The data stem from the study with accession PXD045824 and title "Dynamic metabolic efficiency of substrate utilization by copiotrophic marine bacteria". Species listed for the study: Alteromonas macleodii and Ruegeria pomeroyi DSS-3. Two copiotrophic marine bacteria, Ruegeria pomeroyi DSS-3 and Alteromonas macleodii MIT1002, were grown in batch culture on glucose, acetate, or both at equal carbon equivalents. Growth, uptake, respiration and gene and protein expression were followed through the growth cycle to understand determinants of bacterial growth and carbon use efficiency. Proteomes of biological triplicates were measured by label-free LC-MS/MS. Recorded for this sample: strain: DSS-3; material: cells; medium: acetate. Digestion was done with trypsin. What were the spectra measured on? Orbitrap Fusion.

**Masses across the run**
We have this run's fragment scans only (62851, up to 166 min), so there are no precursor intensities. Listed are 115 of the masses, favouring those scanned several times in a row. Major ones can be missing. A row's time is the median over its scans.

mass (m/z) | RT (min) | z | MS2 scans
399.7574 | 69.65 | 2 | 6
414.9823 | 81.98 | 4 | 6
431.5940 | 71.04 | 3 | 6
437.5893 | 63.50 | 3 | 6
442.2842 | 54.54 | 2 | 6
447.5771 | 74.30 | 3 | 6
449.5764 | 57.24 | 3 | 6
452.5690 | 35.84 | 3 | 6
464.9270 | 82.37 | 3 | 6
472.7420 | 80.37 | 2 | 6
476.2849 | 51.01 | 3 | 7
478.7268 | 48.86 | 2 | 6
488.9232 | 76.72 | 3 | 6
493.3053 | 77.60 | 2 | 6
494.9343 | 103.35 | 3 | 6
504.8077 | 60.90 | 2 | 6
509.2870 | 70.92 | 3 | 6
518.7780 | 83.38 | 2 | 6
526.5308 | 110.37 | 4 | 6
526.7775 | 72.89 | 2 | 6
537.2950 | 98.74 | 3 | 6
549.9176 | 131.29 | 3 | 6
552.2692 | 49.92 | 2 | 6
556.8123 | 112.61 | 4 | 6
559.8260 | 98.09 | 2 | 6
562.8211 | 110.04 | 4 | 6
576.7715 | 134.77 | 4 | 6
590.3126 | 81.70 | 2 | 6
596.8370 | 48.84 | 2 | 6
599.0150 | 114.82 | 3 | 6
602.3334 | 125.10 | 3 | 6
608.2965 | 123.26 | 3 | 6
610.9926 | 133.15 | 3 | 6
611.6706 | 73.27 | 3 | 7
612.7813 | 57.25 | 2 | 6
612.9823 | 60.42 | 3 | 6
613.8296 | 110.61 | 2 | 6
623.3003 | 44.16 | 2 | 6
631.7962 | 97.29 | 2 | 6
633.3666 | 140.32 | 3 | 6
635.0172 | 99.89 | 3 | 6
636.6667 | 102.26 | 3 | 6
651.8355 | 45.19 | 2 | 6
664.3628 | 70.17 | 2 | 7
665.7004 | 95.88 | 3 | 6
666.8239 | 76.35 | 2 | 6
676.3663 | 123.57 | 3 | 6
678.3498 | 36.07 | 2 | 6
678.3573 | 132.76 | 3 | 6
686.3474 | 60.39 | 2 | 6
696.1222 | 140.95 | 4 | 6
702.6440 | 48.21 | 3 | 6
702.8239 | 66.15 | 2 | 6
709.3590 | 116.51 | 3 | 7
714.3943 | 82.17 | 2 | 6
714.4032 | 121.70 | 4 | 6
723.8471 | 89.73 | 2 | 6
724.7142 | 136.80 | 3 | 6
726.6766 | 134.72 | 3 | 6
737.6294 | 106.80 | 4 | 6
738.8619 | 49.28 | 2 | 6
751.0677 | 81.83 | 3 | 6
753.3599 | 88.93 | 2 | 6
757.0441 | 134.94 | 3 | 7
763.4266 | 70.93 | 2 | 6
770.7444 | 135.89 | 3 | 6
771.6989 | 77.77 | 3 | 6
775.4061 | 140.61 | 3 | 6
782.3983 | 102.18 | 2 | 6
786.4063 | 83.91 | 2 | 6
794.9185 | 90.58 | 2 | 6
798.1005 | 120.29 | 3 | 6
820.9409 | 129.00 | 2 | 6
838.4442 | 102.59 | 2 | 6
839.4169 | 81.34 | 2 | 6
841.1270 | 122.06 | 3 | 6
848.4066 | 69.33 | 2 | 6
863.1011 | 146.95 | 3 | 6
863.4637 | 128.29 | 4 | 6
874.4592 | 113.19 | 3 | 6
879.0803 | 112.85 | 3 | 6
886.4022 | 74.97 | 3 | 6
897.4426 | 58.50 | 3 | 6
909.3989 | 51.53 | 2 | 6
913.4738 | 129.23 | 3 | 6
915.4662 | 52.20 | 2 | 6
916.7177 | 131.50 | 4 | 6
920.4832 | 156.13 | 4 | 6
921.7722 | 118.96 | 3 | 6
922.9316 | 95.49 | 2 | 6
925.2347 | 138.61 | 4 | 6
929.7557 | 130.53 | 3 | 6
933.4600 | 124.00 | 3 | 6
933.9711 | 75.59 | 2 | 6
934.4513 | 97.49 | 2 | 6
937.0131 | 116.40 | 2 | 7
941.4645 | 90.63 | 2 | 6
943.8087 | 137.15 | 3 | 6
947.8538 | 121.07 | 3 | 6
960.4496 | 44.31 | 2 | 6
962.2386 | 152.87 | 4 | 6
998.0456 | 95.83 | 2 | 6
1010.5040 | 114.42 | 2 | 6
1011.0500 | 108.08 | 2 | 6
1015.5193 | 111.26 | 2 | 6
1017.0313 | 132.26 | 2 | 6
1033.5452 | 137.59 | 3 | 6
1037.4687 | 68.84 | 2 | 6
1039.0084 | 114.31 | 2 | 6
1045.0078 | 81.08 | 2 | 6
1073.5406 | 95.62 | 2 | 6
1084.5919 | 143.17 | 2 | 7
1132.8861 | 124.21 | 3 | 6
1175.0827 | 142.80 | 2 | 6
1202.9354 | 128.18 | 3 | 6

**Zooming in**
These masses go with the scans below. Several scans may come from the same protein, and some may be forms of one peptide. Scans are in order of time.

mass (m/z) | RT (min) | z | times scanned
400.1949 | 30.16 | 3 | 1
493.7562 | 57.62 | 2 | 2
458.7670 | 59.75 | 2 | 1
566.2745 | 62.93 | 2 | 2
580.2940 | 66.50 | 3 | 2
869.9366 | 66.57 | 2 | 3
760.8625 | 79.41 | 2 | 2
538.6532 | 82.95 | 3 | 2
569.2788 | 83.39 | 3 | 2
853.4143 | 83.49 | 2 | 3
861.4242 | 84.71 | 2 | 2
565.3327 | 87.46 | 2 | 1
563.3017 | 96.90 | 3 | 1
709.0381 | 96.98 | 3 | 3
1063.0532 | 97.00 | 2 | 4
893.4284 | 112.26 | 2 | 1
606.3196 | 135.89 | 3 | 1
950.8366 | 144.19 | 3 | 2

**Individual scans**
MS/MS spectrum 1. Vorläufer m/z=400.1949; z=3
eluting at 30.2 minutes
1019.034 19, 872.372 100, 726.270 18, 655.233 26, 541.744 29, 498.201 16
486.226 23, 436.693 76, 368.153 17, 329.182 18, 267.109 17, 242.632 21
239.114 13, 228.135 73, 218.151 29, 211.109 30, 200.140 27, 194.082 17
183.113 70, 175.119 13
Peptide: VQVGDDTHEAK [fairly confident]
From: Dihydrolipoyl dehydrogenase (lpdA, Q5LXD1)
Annotation: 218.151 y2; 242.632 y4^2; 872.372 y8; 436.693 y8^2; 486.226 y9^2; 228.135 b2; 329.182 y3-18; 541.744 y10-17^2; 211.109 b2-17; 200.140 a2; 239.114 TH internal; 267.109 HE internal

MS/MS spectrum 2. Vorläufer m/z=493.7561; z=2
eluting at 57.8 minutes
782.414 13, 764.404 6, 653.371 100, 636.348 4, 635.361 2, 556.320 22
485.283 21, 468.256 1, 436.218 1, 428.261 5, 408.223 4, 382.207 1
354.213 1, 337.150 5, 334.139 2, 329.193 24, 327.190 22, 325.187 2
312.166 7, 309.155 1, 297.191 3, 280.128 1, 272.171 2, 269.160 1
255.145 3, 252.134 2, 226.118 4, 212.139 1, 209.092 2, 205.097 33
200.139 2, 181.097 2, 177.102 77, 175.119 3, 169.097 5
Peptide: GFEPAGVGPR [confident]
From: Outer membrane protein assembly factor BamA (bamA, Q5LSU6)
Annotation: 175.119 y1; 272.171 y2; 329.193 y3; 428.261 y4; 485.283 y5; 556.320 y6; 653.371 y7; 327.190 y7^2; 782.414 y8; 205.097 b2; 334.139 b3; 255.145 y2-17; 312.166 y3-17; 468.256 y5-17; 636.348 y7-17; 764.404 y8-18; 177.102 a2; 169.097 PA internal; 226.118 PAG internal; 325.187 PAGV internal; 382.207 PAGVG internal

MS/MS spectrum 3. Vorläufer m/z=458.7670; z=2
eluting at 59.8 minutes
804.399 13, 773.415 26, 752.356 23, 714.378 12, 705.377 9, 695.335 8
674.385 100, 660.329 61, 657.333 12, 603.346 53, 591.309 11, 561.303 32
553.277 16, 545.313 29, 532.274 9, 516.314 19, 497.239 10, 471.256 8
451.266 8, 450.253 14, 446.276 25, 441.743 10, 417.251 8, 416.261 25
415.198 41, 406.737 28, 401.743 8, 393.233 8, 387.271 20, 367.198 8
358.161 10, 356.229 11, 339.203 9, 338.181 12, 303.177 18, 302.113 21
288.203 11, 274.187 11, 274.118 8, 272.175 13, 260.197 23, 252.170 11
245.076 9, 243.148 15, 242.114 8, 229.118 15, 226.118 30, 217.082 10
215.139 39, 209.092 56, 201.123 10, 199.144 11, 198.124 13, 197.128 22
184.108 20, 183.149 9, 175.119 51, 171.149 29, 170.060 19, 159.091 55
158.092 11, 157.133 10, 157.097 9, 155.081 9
Peptide: NKIDWIK [confident]
From: Dihydrolipoyl dehydrogenase (lpdA, Q5LXD1)
Annotation: 260.197 y2; 446.276 y3; 561.303 y4; 674.385 y5; 401.743 y6^2; 243.148 b2; 356.229 b3; 471.256 b4; 657.333 b5; 393.233 y6-17^2; 226.118 b2-17; 339.203 b3-17; 450.253 precursor-17^2; 415.198 IDW internal; 159.091 imm. W

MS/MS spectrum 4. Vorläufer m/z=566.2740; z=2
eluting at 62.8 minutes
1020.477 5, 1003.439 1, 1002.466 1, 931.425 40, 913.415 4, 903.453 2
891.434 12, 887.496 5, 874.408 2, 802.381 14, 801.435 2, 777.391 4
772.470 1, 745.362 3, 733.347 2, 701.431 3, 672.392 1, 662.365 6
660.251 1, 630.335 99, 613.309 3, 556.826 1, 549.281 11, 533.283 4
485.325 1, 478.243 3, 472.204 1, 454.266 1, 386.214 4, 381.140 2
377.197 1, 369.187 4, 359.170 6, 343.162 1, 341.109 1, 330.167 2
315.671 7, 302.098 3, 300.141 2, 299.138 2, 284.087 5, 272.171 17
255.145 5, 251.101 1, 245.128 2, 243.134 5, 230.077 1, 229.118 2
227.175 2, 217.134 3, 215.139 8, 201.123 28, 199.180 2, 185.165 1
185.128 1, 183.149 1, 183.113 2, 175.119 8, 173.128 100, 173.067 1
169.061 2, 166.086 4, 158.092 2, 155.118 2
Peptide: TVEGDPFNPR [confident]
From: Outer membrane protein assembly factor BamA (bamA, Q5LSU6)
Annotation: 175.119 y1; 272.171 y2; 386.214 y3; 533.283 y4; 630.335 y5; 315.671 y5^2; 745.362 y6; 802.381 y7; 931.425 y8; 201.123 b2; 330.167 b3; 158.092 y1-17; 255.145 y2-17; 369.187 y3-17; 613.309 y5-17; 913.415 y8-18; 183.113 b2-18; 173.128 a2; 217.134 PF-28 internal; 229.118 VE internal; 245.128 PF internal; 284.087 EGD-18 internal; 302.098 EGD internal; 359.170 PFN internal

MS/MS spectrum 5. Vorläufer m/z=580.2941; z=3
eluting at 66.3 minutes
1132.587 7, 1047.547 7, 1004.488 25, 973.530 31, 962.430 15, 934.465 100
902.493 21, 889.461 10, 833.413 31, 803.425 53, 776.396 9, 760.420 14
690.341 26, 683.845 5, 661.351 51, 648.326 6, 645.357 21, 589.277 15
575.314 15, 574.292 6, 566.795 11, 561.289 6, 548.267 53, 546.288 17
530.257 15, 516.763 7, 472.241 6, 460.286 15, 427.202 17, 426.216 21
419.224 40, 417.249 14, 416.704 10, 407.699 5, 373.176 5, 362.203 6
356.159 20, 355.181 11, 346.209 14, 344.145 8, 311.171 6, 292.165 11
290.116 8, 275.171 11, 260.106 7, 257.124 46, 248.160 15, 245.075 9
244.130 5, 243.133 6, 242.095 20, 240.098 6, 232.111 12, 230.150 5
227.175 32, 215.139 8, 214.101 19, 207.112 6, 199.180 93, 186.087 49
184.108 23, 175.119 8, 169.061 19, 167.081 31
Peptide: QMLAYKDEVIEGNTK [confident]
From: Dihydrolipoyl dehydrogenase (lpdA, Q5LXD1)
Annotation: 248.160 y2; 362.203 y3; 419.224 y4; 548.267 y5; 661.351 y6; 760.420 y7; 889.461 y8; 1004.488 y9; 1132.587 y10; 566.795 y10^2; 648.326 y11^2; 683.845 y12^2; 260.106 b2; 230.150 y2-18; 530.257 y5-18; 242.095 b2-18; 355.181 b3-18; 356.159 b3-17; 426.216 b4-18; 427.202 b4-17; 589.277 b5-18; 416.704 b7-18^2; 962.430 b8-17; 232.111 a2; 574.292 precursor-18^3; 344.145 DEV internal; 472.241 KDEV internal
Likely co-fragmented peptide: GQAVLDDTALR/2 at m/z 579.81, with 175.119 y1; 186.087 b2; 257.124 b3; 460.286 y4; 575.314 y5; 690.341 y6; 803.425 y7; 902.493 y8; 973.530 y9

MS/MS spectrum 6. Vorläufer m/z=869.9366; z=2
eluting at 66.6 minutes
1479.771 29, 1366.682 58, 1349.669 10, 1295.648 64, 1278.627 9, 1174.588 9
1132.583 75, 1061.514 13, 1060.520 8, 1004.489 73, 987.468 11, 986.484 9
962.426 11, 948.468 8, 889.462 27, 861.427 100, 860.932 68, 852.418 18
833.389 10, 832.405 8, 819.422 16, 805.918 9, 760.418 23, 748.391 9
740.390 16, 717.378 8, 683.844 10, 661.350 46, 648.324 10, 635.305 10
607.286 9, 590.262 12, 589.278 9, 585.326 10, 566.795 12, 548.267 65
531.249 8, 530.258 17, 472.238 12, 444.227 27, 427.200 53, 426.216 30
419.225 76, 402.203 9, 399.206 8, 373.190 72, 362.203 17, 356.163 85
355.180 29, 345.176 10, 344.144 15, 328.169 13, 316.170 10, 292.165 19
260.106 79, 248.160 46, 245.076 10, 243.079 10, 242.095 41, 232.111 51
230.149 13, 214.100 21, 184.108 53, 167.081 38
Same neutral mass as scan 5, in a different charge state and at about the same time. The peaks in common include scan 5's y6, y7, y8, y9, y10, y10^2, y11^2 and y12^2.
Peptide: QMLAYKDEVIEGNTK [confident]
From: Dihydrolipoyl dehydrogenase (lpdA, Q5LXD1)
Annotation: 248.160 y2; 362.203 y3; 419.225 y4; 548.267 y5; 661.350 y6; 760.418 y7; 889.462 y8; 1004.489 y9; 1132.583 y10; 566.795 y10^2; 1295.648 y11; 648.324 y11^2; 1366.682 y12; 683.844 y12^2; 1479.771 y13; 740.390 y13^2; 260.106 b2; 373.190 b3; 444.227 b4; 607.286 b5; 230.149 y2-18; 345.176 y3-17; 530.258 y5-18; 986.484 y9-18; 987.468 y9-17; 1278.627 y11-17; 1349.669 y12-17; 242.095 b2-18; 243.079 b2-17; 355.180 b3-18; 356.163 b3-17; 426.216 b4-18; 427.200 b4-17; 589.278 b5-18; 590.262 b5-17; 717.378 b6-18; 832.405 b7-18; 833.389 b7-17; 962.426 b8-17; 1060.520 b9-18; 1174.588 b10-17; 232.111 a2; 860.932 precursor-18^2; 861.427 precursor-17^2; 245.076 DE internal; 292.165 YK internal; 316.170 MLA internal; 344.144 DEV internal; 472.238 KDEV internal

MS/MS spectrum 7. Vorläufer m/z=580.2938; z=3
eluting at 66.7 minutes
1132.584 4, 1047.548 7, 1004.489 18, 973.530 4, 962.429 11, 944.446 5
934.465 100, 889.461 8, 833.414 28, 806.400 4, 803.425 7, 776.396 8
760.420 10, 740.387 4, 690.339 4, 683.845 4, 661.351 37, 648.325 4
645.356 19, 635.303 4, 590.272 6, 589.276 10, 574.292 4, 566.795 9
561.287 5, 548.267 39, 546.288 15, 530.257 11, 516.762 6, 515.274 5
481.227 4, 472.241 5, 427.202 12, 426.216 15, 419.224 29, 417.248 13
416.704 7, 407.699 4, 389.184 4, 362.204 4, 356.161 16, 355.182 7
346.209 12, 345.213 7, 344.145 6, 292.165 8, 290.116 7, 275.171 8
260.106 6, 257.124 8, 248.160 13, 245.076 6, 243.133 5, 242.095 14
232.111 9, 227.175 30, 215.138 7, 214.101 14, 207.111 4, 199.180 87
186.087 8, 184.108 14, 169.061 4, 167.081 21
Same precursor as scan 5 and at about the same time. Shared peaks include that scan's y6, y7, y8, y9, y10, y10^2, y11^2 and y12^2.
Peptide: QMLAYKDEVIEGNTK [confident]
From: Dihydrolipoyl dehydrogenase (lpdA, Q5LXD1)
Annotation: 248.160 y2; 362.204 y3; 419.224 y4; 548.267 y5; 661.351 y6; 760.420 y7; 889.461 y8; 1004.489 y9; 1132.584 y10; 566.795 y10^2; 648.325 y11^2; 683.845 y12^2; 740.387 y13^2; 260.106 b2; 530.257 y5-18; 242.095 b2-18; 355.182 b3-18; 356.161 b3-17; 426.216 b4-18; 427.202 b4-17; 589.276 b5-18; 416.704 b7-18^2; 962.429 b8-17; 481.227 b8-18^2; 232.111 a2; 574.292 precursor-18^3; 344.145 DEV internal; 472.241 KDEV internal
Likely co-fragmented peptide: GQAVLDDTALR/2 at m/z 579.81, with 186.087 b2; 257.124 b3; 690.339 y6; 803.425 y7; 973.530 y9

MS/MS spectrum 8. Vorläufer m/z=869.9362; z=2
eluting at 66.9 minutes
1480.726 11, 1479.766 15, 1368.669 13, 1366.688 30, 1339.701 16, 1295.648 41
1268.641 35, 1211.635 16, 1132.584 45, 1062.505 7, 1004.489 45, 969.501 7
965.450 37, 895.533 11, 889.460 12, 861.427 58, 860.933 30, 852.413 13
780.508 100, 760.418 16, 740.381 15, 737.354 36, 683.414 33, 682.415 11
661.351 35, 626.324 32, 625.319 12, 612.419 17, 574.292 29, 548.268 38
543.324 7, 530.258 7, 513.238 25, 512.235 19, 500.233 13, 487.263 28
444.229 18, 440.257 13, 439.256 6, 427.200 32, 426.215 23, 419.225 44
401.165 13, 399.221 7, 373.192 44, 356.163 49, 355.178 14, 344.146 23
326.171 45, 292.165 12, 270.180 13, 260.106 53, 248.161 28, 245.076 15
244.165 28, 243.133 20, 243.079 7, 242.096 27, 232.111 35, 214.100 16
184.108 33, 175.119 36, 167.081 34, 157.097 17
Same precursor as scan 6 and at about the same time. Shared peaks include that scan's y7, y8, y9, y10, y11, y12, y13 and y13^2.
Peptide: QMLAYKDEVIEGNTK [confident]
From: Dihydrolipoyl dehydrogenase (lpdA, Q5LXD1)
Annotation: 248.161 y2; 419.225 y4; 548.268 y5; 661.351 y6; 760.418 y7; 889.460 y8; 1004.489 y9; 1132.584 y10; 1295.648 y11; 1366.688 y12; 1479.766 y13; 740.381 y13^2; 260.106 b2; 373.192 b3; 444.229 b4; 530.258 y5-18; 242.096 b2-18; 243.079 b2-17; 355.178 b3-18; 356.163 b3-17; 426.215 b4-18; 427.200 b4-17; 737.354 b13-18^2; 232.111 a2; 860.933 precursor-18^2; 861.427 precursor-17^2; 243.133 IE internal; 245.076 DE internal; 292.165 YK internal; 344.146 DEV internal; 399.221 VIEG internal

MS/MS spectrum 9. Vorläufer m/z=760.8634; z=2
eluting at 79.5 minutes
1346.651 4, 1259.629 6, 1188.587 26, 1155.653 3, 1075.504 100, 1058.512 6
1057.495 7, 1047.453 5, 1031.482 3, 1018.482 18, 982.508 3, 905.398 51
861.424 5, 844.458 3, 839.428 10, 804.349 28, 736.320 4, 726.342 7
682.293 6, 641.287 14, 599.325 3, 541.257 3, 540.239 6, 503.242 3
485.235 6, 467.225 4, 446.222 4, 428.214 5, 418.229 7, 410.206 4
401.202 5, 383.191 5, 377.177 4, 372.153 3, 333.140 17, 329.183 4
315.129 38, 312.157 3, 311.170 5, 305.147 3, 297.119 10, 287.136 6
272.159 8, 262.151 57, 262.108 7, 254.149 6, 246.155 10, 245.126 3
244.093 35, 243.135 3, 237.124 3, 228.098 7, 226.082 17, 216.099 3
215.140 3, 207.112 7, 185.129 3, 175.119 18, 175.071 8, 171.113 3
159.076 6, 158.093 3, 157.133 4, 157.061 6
Peptide: SSSALGLTYTYDSR [confident]
From: Outer membrane protein assembly factor BamA (bamA, Q5LSU6)
Annotation: 175.119 y1; 262.151 y2; 377.177 y3; 540.239 y4; 641.287 y5; 804.349 y6; 905.398 y7; 1018.482 y8; 1075.504 y9; 1188.587 y10; 1259.629 y11; 1346.651 y12; 175.071 b2; 333.140 b4; 446.222 b5; 503.242 b6; 158.093 y1-17; 245.126 y2-17; 1057.495 y9-18; 157.061 b2-18; 244.093 b3-18; 315.129 b4-18; 428.214 b5-18; 485.235 b6-18; 305.147 a4; 418.229 a5; 157.133 AL-28 internal; 159.076 SA internal; 171.113 LG internal; 185.129 AL internal; 215.140 LT internal; 254.149 SAL-18 internal; 272.159 SAL internal; 329.183 SALG internal

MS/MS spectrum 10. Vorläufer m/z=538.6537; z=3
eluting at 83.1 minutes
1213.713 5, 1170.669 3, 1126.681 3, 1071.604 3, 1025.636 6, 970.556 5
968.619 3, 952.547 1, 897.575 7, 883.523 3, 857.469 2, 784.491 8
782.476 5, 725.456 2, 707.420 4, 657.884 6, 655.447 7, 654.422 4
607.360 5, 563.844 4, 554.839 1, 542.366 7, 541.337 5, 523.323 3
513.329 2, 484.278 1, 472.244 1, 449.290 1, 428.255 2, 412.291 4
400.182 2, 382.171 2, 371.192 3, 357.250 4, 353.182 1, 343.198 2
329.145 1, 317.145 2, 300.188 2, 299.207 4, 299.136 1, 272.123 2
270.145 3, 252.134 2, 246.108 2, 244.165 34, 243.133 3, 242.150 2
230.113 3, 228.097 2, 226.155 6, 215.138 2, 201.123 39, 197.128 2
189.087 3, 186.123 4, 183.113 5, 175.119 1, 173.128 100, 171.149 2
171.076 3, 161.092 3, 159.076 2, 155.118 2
Peptide: TVVTSTGALELGKIPK [confident]
From: Dihydrolipoyl dehydrogenase (lpdA, Q5LXD1)
Annotation: 244.165 y2; 357.250 y3; 542.366 y5; 655.447 y6; 784.491 y7; 897.575 y8; 449.290 y8^2; 968.619 y9; 1025.636 y10; 1126.681 y11; 563.844 y11^2; 1213.713 y12; 607.360 y12^2; 657.884 y13^2; 707.420 y14^2; 201.123 b2; 300.188 b3; 226.155 y2-18; 554.839 y11-18^2; 183.113 b2-18; 173.128 a2; 159.076 TG internal; 161.092 TS-28 internal; 171.076 TS-18 internal; 186.123 GK internal; 189.087 TS internal; 215.138 LE-28 internal; 228.097 STG-18 internal; 230.113 TGA internal; 242.150 GAL internal; 243.133 LE internal; 246.108 STG internal; 299.207 LGK internal; 317.145 STGA internal; 343.198 TGAL internal; 371.192 GALE internal; 412.291 LGKI internal

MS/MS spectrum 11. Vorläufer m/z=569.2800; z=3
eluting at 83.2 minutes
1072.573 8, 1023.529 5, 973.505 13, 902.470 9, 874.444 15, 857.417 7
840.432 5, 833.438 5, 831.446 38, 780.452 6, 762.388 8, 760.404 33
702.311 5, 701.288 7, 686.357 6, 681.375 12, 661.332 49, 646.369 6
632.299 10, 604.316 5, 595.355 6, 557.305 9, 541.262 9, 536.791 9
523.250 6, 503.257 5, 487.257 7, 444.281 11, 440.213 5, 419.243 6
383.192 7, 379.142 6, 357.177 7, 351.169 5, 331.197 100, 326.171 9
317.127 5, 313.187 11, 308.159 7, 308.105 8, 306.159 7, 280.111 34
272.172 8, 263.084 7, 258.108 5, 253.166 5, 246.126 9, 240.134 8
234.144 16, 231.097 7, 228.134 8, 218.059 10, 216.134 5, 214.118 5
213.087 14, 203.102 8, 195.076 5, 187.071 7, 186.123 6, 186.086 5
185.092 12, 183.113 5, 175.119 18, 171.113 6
Peptide: ETLGGTC[Carbamidomethyl]LNVGC[Carbamidomethyl]IPSK [confident]
From: Dihydrolipoyl dehydrogenase (lpdA, Q5LXD1)
Annotation: 234.144 y2; 331.197 y3; 444.281 y4; 604.316 y5; 661.332 y6; 760.404 y7; 874.444 y8; 231.097 b2; 216.134 y2-18; 313.187 y3-18; 857.417 y8-17; 213.087 b2-18; 326.171 b3-18; 383.192 b4-18; 440.213 b5-18; 541.262 b6-18; 701.288 b7-18; 203.102 a2; 171.113 LG internal; 185.092 PS internal; 186.123 NV-28 internal; 214.118 NV internal; 218.059 GC[Carbamidomethyl] internal; 228.134 LN internal; 317.127 VGC[Carbamidomethyl] internal

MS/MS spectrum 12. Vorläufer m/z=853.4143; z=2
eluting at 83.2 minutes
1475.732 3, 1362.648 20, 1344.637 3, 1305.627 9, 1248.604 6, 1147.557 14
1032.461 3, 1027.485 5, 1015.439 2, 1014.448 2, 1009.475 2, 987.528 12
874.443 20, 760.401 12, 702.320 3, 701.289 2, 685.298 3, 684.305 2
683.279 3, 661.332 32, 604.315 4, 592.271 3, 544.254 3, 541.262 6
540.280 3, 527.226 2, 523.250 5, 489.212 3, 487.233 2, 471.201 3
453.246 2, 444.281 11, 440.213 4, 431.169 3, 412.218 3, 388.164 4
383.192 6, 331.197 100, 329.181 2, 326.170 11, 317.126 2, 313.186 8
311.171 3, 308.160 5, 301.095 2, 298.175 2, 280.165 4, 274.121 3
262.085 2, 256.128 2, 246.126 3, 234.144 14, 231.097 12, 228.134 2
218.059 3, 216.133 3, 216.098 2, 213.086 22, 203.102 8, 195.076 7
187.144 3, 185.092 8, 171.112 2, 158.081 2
The same neutral mass as scan 11, in a different charge state and at about the same time. The peaks in common include that scan's b2, y2, y3, y4, y5, y6, y7 and y8.
Peptide: ETLGGTC[Carbamidomethyl]LNVGC[Carbamidomethyl]IPSK [confident]
From: Dihydrolipoyl dehydrogenase (lpdA, Q5LXD1)
Annotation: 234.144 y2; 331.197 y3; 444.281 y4; 604.315 y5; 661.332 y6; 760.401 y7; 874.443 y8; 987.528 y9; 1147.557 y10; 1248.604 y11; 1305.627 y12; 1362.648 y13; 1475.732 y14; 231.097 b2; 216.133 y2-18; 313.186 y3-18; 1344.637 y13-18; 213.086 b2-18; 326.170 b3-18; 383.192 b4-18; 440.213 b5-18; 541.262 b6-18; 701.289 b7-18; 1027.485 b10-18; 203.102 a2; 171.112 LG internal; 185.092 PS internal; 216.098 GGT internal; 218.059 GC[Carbamidomethyl] internal; 228.134 LN internal; 246.126 C[Carbamidomethyl]L-28 internal; 262.085 TC[Carbamidomethyl] internal; 274.121 C[Carbamidomethyl]L internal; 280.165 IPS-18 internal; 298.175 IPS internal; 317.126 VGC[Carbamidomethyl] internal; 329.181 TLGG internal; 388.164 C[Carbamidomethyl]LN internal; 431.169 NVGC[Carbamidomethyl] internal; 487.233 C[Carbamidomethyl]LNV internal; 489.212 TC[Carbamidomethyl]LN internal

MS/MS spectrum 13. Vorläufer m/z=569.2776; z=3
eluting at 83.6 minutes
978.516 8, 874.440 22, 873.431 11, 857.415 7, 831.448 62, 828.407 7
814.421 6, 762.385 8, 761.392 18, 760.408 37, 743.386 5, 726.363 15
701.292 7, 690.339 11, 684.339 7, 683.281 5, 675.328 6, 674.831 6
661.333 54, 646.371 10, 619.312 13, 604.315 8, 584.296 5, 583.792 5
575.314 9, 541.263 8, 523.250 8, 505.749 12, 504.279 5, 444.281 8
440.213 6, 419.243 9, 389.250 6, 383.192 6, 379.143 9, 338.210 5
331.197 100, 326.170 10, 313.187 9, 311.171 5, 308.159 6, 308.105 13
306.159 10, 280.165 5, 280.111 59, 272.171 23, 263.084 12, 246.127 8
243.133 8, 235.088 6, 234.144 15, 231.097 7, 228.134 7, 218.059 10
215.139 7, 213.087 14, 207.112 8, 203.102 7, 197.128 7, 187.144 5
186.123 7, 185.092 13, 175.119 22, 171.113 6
The same neutral mass as scan 12, in a different charge state and at about the same time. Shared peaks include that scan's b2, y2, y3, y4, y5, y6, y7 and y8.
Peptide: ETLGGTC[Carbamidomethyl]LNVGC[Carbamidomethyl]IPSK [confident]
From: Dihydrolipoyl dehydrogenase (lpdA, Q5LXD1)
Annotation: 234.144 y2; 331.197 y3; 444.281 y4; 604.315 y5; 661.333 y6; 760.408 y7; 874.440 y8; 231.097 b2; 313.187 y3-18; 857.415 y8-17; 213.087 b2-18; 326.170 b3-18; 383.192 b4-18; 440.213 b5-18; 541.263 b6-18; 701.292 b7-18; 203.102 a2; 228.134 LGG internal
Likely co-fragmented peptide: KVEADLDGLADADTIR/3 at m/z 567.96, with 175.119 y1; 389.250 y3; 504.279 y4; 575.314 y5; 690.339 y6; 828.407 b8

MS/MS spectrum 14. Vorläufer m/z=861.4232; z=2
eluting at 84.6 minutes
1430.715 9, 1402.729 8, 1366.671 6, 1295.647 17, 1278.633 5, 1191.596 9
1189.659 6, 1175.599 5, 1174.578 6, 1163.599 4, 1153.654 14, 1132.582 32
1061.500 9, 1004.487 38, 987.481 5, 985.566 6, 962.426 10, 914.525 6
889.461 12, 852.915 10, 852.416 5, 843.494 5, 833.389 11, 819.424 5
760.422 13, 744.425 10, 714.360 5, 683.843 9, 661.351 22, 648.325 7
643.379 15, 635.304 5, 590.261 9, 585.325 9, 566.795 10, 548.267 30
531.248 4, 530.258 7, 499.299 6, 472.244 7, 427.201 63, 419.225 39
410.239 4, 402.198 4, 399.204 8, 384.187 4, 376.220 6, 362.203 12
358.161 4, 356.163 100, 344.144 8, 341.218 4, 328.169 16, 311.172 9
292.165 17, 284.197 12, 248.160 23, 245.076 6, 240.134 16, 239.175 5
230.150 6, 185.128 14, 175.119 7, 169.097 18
Compared with scan 8, the neutral mass is about 17.03 Da lighter. Shared peaks include scan 8's y5, y6, y7, y8, y9, y10, y11 and y12. Shifted by that mass: scan 8's b3 to 356.163, b4 to 427.201.
Peptide: [Gln->pyro-Glu]-QMLAYKDEVIEGNTK [confident]
From: Dihydrolipoyl dehydrogenase (lpdA, Q5LXD1)
Annotation: 248.160 y2; 362.203 y3; 419.225 y4; 548.267 y5; 661.351 y6; 760.422 y7; 889.461 y8; 1004.487 y9; 1132.582 y10; 566.795 y10^2; 1295.647 y11; 648.325 y11^2; 1366.671 y12; 683.843 y12^2; 356.163 b3; 427.201 b4; 590.261 b5; 833.389 b7; 962.426 b8; 1061.500 b9; 531.248 b9^2; 1174.578 b10; 230.150 y2-18; 402.198 y4-17; 530.258 y5-18; 328.169 a3; 399.204 a4; 852.416 precursor-18^2; 852.915 precursor-17^2; 185.128 LA internal; 245.076 DE internal; 292.165 YK internal; 344.144 DEV internal

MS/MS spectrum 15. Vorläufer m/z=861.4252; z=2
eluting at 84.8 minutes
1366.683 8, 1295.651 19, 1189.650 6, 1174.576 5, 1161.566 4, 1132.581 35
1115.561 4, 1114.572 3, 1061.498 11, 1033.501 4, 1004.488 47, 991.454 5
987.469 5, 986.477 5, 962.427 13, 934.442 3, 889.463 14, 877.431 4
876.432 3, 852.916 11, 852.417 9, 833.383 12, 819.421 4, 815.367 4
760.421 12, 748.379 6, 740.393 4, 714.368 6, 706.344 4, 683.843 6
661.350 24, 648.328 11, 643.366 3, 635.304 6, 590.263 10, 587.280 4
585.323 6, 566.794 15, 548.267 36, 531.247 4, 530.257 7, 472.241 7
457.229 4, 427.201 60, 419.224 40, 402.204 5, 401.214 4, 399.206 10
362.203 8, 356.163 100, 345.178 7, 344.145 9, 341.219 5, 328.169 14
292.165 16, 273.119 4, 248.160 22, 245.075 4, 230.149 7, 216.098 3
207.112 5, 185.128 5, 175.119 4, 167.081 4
Same precursor as scan 14 and at about the same time. Shared peaks include that scan's y8, y9, y10, y10^2, y11, y11^2, y12 and y12^2.
Peptide: [Gln->pyro-Glu]-QMLAYKDEVIEGNTK [confident]
From: Dihydrolipoyl dehydrogenase (lpdA, Q5LXD1)
Annotation: 248.160 y2; 362.203 y3; 419.224 y4; 548.267 y5; 661.350 y6; 760.421 y7; 889.463 y8; 1004.488 y9; 1132.581 y10; 566.794 y10^2; 1295.651 y11; 648.328 y11^2; 1366.683 y12; 683.843 y12^2; 740.393 y13^2; 356.163 b3; 427.201 b4; 590.263 b5; 833.383 b7; 962.427 b8; 1061.498 b9; 531.247 b9^2; 1174.576 b10; 230.149 y2-18; 345.178 y3-17; 401.214 y4-18; 530.257 y5-18; 986.477 y9-18; 987.469 y9-17; 1114.572 y10-18; 1115.561 y10-17; 328.169 a3; 399.206 a4; 1033.501 a9; 852.417 precursor-18^2; 852.916 precursor-17^2; 185.128 LA internal; 216.098 NT internal; 245.075 DE internal; 273.119 GNT internal; 292.165 YK internal; 344.145 DEV internal; 457.229 DEVI internal; 472.241 KDEV internal

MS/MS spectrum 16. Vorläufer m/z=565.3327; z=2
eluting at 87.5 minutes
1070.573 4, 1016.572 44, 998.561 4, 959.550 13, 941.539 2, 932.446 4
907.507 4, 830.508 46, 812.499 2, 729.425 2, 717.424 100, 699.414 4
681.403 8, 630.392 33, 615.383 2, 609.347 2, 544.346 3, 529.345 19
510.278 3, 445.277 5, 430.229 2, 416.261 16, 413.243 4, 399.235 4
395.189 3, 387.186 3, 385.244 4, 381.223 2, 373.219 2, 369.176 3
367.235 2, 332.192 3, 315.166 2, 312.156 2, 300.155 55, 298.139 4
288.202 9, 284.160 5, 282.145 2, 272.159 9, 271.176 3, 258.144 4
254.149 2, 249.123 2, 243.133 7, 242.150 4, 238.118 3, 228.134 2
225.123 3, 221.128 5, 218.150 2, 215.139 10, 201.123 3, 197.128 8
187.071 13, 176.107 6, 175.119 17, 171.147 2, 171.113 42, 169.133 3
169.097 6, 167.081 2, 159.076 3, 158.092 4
Peptide: LGELSTLQLR [confident]
From: Outer membrane protein assembly factor BamA (bamA, Q5LSU6)
Annotation: 175.119 y1; 288.202 y2; 416.261 y3; 529.345 y4; 630.392 y5; 717.424 y6; 830.508 y7; 959.550 y8; 1016.572 y9; 171.113 b2; 300.155 b3; 413.243 b4; 158.092 y1-17; 271.176 y2-17; 399.235 y3-17; 699.414 y6-18; 812.499 y7-18; 941.539 y8-18; 998.561 y9-18; 282.145 b3-18; 272.159 a3; 385.244 a4; 159.076 GE-28 internal; 187.071 GE internal; 197.128 TL-18 internal; 201.123 LS internal; 215.139 TL internal; 225.123 EL-18 internal; 242.150 LQ internal; 243.133 EL internal; 387.186 GELS internal; 430.229 STLQ internal
Likely co-fragmented peptide: FTPSAPAEYNAVLNAK/3 at m/z 564.96, with 218.150 y2; 249.123 b2; 332.192 y3; 445.277 y4; 544.346 y5; 615.383 y6; 729.425 y7

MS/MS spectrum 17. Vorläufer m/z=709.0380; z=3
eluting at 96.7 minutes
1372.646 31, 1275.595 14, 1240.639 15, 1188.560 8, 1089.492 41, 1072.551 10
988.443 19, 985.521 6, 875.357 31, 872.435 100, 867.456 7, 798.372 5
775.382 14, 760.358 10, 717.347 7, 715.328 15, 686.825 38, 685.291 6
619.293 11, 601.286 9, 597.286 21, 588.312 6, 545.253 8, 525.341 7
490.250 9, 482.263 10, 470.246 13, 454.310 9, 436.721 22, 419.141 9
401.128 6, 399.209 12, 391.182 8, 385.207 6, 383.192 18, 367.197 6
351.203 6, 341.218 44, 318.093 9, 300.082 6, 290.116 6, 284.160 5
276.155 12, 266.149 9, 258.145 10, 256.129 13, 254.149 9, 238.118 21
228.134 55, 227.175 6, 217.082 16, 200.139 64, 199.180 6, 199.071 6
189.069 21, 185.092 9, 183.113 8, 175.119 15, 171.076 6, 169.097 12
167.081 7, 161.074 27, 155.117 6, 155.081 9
Peptide: NIIIASGSEPASLPGVEVDEK [confident]
From: Dihydrolipoyl dehydrogenase (lpdA, Q5LXD1)
Annotation: 276.155 y2; 391.182 y3; 490.250 y4; 619.293 y5; 775.382 y7; 872.435 y8; 436.721 y8^2; 985.521 y9; 1072.551 y10; 1240.639 y12; 228.134 b2; 341.218 b3; 525.341 b5; 258.145 y2-18; 601.286 y5-18; 867.456 b9-18; 200.139 a2; 155.081 PG internal; 169.097 PA internal; 199.071 SE-18 internal; 199.180 II-28 internal; 217.082 SE internal; 227.175 II internal; 238.118 PAS-18 internal; 254.149 PGV internal; 256.129 PAS internal; 383.192 PGVE internal; 385.207 GVEV internal; 482.263 PGVEV internal; 597.286 PGVEVD internal
Likely co-fragmented peptide: GMTDSDFPSVTLC[Carbamidomethyl]NMASHR/3 at m/z 709.31, with 175.119 y1; 189.069 b2; 290.116 b3; 399.209 y3; 470.246 y4; 715.328 y6; 875.357 y7; 988.443 y8; 1089.492 y9; 1188.560 y10; 1275.595 y11; 1372.646 y12

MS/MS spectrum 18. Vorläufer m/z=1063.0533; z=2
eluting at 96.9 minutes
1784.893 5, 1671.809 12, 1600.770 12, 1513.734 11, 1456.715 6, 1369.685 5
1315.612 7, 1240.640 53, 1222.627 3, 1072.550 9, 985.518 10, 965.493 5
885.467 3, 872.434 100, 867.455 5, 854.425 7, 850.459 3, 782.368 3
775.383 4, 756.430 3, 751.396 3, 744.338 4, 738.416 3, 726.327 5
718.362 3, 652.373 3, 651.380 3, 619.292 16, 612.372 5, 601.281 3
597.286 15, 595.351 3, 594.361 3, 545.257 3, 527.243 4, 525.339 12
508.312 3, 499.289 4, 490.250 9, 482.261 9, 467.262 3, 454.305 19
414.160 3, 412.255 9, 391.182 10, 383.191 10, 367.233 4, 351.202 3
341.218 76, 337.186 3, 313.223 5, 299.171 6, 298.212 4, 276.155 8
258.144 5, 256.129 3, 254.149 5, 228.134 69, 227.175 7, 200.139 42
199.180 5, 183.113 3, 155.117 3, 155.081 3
Same neutral mass as scan 17, in a different charge state and at about the same time. The peaks in common include scan 17's y3, y4, y5, y7, y8, y9, y10 and y12.
Peptide: NIIIASGSEPASLPGVEVDEK [confident]
From: Dihydrolipoyl dehydrogenase (lpdA, Q5LXD1)
Annotation: 276.155 y2; 391.182 y3; 490.250 y4; 619.292 y5; 718.362 y6; 775.383 y7; 872.434 y8; 985.518 y9; 1072.550 y10; 1240.640 y12; 1369.685 y13; 1456.715 y14; 1513.734 y15; 1600.770 y16; 1671.809 y17; 1784.893 y18; 228.134 b2; 341.218 b3; 454.305 b4; 525.339 b5; 612.372 b6; 756.430 b8; 885.467 b9; 258.144 y2-18; 601.281 y5-18; 854.425 y8-18; 1222.627 y12-18; 508.312 b5-17; 594.361 b6-18; 595.351 b6-17; 651.380 b7-18; 738.416 b8-18; 867.455 b9-18; 965.493 b10-17; 200.139 a2; 313.223 a3; 155.081 PG internal; 199.180 II-28 internal; 227.175 II internal; 254.149 PGV internal; 256.129 PAS internal; 298.212 IIA internal; 367.233 LPGV internal; 383.191 PGVE internal; 482.261 PGVEV internal; 597.286 PGVEVD internal

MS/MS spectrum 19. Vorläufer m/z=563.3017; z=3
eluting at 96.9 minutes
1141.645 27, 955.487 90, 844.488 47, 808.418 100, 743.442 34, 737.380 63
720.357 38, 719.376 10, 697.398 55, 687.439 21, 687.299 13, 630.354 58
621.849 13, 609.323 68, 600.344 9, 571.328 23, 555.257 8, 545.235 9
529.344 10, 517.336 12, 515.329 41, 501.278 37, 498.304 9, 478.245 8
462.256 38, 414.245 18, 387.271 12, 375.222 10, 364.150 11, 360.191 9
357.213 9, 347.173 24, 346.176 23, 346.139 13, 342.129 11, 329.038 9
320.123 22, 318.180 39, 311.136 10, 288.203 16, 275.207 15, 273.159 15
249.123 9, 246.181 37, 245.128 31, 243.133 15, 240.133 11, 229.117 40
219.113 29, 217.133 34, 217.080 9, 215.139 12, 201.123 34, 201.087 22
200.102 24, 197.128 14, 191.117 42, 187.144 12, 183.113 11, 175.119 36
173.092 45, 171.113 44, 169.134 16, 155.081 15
Peptide: IDIEGNTTTLDQVIR [confident]
From: Outer membrane protein assembly factor BamA (bamA, Q5LSU6)
Annotation: 175.119 y1; 288.203 y2; 387.271 y3; 515.329 y4; 630.354 y5; 743.442 y6; 844.488 y7; 609.323 y11^2; 229.117 b2; 498.304 y4-17; 201.123 a2
Likely co-fragmented peptide: GIFAQFSEVK/2 at m/z 563.30, with 171.113 b2; 246.181 y2; 318.180 b3; 375.222 y3; 462.256 y4; 737.380 y6; 808.418 y7; 955.487 y8

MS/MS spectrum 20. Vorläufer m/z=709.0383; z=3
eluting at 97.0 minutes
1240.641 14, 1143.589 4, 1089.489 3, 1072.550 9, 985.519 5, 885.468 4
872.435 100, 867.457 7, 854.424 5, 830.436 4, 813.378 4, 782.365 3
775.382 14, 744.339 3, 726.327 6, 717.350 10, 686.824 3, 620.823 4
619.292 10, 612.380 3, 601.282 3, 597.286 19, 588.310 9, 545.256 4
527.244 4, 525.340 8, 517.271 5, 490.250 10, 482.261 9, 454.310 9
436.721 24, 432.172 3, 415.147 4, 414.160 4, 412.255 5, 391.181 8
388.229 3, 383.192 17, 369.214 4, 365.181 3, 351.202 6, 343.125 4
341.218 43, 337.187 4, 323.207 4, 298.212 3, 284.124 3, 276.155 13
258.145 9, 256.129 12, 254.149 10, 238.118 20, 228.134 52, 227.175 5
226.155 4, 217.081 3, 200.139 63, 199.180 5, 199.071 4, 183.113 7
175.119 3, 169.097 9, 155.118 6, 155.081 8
The same precursor as scan 17 and at about the same time. Shared peaks include scan 17's y4, y5, y7, y8, y8^2, y9, y10 and y12.
Peptide: NIIIASGSEPASLPGVEVDEK [confident]
From: Dihydrolipoyl dehydrogenase (lpdA, Q5LXD1)
Annotation: 276.155 y2; 391.181 y3; 490.250 y4; 619.292 y5; 775.382 y7; 872.435 y8; 436.721 y8^2; 985.519 y9; 1072.550 y10; 1143.589 y11; 1240.641 y12; 620.823 y12^2; 228.134 b2; 341.218 b3; 525.340 b5; 885.468 b9; 258.145 y2-18; 601.282 y5-18; 854.424 y8-18; 323.207 b3-18; 867.457 b9-18; 200.139 a2; 155.081 PG internal; 169.097 PA internal; 199.071 SE-18 internal; 199.180 II-28 internal; 217.081 SE internal; 227.175 II internal; 238.118 PAS-18 internal; 254.149 PGV internal; 256.129 PAS internal; 298.212 IIA internal; 369.214 PASL internal; 383.192 PGVE internal; 482.261 PGVEV internal; 597.286 PGVEVD internal

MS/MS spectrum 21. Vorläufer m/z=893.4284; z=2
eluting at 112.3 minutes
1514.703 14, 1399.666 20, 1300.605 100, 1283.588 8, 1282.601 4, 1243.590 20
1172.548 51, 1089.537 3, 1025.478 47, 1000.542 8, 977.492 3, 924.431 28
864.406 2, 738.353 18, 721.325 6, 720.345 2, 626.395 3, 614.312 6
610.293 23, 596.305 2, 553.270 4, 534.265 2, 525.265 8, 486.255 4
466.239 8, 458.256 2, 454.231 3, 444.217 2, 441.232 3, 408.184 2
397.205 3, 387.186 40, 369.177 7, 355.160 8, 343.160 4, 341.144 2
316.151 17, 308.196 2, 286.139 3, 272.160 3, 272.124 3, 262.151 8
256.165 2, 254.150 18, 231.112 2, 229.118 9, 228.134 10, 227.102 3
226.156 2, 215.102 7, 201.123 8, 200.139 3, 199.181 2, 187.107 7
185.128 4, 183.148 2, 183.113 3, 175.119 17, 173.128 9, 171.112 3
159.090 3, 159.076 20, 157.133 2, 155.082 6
Peptide: ASLDVGAFTWQGSGFSR [confident]
From: Outer membrane protein assembly factor BamA (bamA, Q5LSU6)
Annotation: 175.119 y1; 262.151 y2; 466.239 y4; 553.270 y5; 610.293 y6; 738.353 y7; 924.431 y8; 1025.478 y9; 1172.548 y10; 1243.590 y11; 1300.605 y12; 1399.666 y13; 1514.703 y14; 159.076 b2; 272.160 b3; 387.186 b4; 486.255 b5; 614.312 b7; 720.345 y7-18; 721.325 y7-17; 1282.601 y12-18; 1283.588 y12-17; 254.150 b3-18; 369.177 b4-18; 525.265 b6-18; 596.305 b7-18; 173.128 SL-28 internal; 183.113 SL-18 internal; 187.107 DV-28 internal; 201.123 SL internal; 215.102 DV internal; 228.134 VGA internal; 229.118 LD internal; 272.124 DVG internal; 316.151 SLD internal; 343.160 DVGA internal; 159.090 imm. W

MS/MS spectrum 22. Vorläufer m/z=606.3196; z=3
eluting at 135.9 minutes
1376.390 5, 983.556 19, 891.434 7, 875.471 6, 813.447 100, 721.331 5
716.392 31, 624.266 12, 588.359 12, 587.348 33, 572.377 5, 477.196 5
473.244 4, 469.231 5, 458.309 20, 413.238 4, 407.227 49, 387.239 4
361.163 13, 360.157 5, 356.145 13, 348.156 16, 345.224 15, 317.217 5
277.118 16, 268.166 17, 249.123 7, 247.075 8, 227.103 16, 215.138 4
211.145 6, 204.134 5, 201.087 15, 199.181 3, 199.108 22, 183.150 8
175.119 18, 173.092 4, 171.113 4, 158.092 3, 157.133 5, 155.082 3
Peptide: FEAEFPLGLPEELGLR [confident]
From: Outer membrane protein assembly factor BamA (bamA, Q5LSU6)
Annotation: 175.119 y1; 345.224 y3; 458.309 y4; 587.348 y5; 716.392 y6; 813.447 y7; 407.227 y7^2; 983.556 y9; 277.118 b2; 348.156 b3; 477.196 b4; 624.266 b5; 721.331 b6; 891.434 b8; 158.092 y1-17; 249.123 a2; 171.113 LG internal; 173.092 EA-28 internal; 183.150 PL-28 internal; 199.108 PE-28 internal; 201.087 EA internal; 211.145 PL internal; 227.103 PE internal; 268.166 PLG internal; 356.145 PEE internal; 413.238 ELGL internal; 469.231 LPEE internal
Likely co-fragmented peptide: MDLIAQLEAEQIAALGK/3 at m/z 605.33, with 204.134 y2; 247.075 b2; 317.217 y3; 360.157 b3; 473.244 b4; 572.377 y6

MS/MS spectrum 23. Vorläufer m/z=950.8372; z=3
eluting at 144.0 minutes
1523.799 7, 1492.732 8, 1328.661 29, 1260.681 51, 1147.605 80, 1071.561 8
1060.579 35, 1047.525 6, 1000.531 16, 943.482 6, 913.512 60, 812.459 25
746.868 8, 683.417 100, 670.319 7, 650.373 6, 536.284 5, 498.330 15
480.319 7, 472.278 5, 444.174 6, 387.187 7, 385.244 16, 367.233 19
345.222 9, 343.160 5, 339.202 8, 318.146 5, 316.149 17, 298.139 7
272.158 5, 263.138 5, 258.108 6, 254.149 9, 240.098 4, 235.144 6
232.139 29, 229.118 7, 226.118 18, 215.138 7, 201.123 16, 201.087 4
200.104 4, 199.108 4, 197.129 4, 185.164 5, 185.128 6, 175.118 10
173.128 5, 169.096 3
Peptide: LGLTLSTAQDAEQYVLSFTEPQLLGR [confident]
From: Outer membrane protein assembly factor BamA (bamA, Q5LSU6)
Annotation: 175.118 y1; 232.139 y2; 345.222 y3; 683.417 y6; 812.459 y7; 913.512 y8; 1060.579 y9; 1147.605 y10; 1260.681 y11; 1047.525 y18^2; 385.244 b4; 498.330 b5; 1000.531 b10; 1071.561 b11; 1328.661 b13; 367.233 b4-18; 480.319 b5-18; 173.128 LS-28 internal; 197.129 LT-18 internal; 200.104 AQ internal; 201.087 AE internal; 201.123 LS internal; 215.138 LT internal; 226.118 PQ internal; 235.144 YV-28 internal; 240.098 EQ-18 internal; 254.149 GLT-18 internal; 258.108 EQ internal; 263.138 YV internal; 272.158 GLT internal; 339.202 PQL internal; 444.174 QDAE internal

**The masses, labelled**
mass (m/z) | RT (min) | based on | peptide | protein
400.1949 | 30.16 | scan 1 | VQVGDDTHEAK | lpdA
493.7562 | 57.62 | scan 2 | GFEPAGVGPR | bamA
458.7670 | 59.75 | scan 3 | NKIDWIK | lpdA
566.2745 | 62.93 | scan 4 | TVEGDPFNPR | bamA
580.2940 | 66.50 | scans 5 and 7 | QMLAYKDEVIEGNTK | lpdA
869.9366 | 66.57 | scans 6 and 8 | QMLAYKDEVIEGNTK | lpdA
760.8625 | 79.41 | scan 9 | SSSALGLTYTYDSR | bamA
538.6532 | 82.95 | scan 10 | TVVTSTGALELGKIPK | lpdA
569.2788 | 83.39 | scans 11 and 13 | ETLGGTC[Carbamidomethyl]LNVGC[Carbamidomethyl]IPSK | lpdA
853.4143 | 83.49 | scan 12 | ETLGGTC[Carbamidomethyl]LNVGC[Carbamidomethyl]IPSK | lpdA
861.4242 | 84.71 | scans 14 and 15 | [Gln->pyro-Glu]-QMLAYKDEVIEGNTK | lpdA
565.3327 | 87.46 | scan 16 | LGELSTLQLR | bamA
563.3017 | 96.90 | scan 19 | IDIEGNTTTLDQVIR | bamA
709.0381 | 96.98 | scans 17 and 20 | NIIIASGSEPASLPGVEVDEK | lpdA
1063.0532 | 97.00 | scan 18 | NIIIASGSEPASLPGVEVDEK | lpdA
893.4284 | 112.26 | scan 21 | ASLDVGAFTWQGSGFSR | bamA
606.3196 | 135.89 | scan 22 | FEAEFPLGLPEELGLR | bamA
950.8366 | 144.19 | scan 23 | LGLTLSTAQDAEQYVLSFTEPQLLGR | bamA

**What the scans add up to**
- Scans 1, 3, 5, 6, 7, 8, 10, 11, 12, 13, 14, 15, 17, 18 and 20: 6 peptides of Dihydrolipoyl dehydrogenase (lpdA, Q5LXD1). These scans cover residues 36-51, 83-97, 106-112 and 123-170 of its 462 residues.
- Scans 2, 4, 9, 16, 19, 21, 22 and 23: 8 peptides of Outer membrane protein assembly factor BamA (bamA, Q5LSU6). These scans cover residues 374-388, 393-402, 477-502, 537-546, 577-590, 639-655, 669-678 and 698-713 of its 787 residues.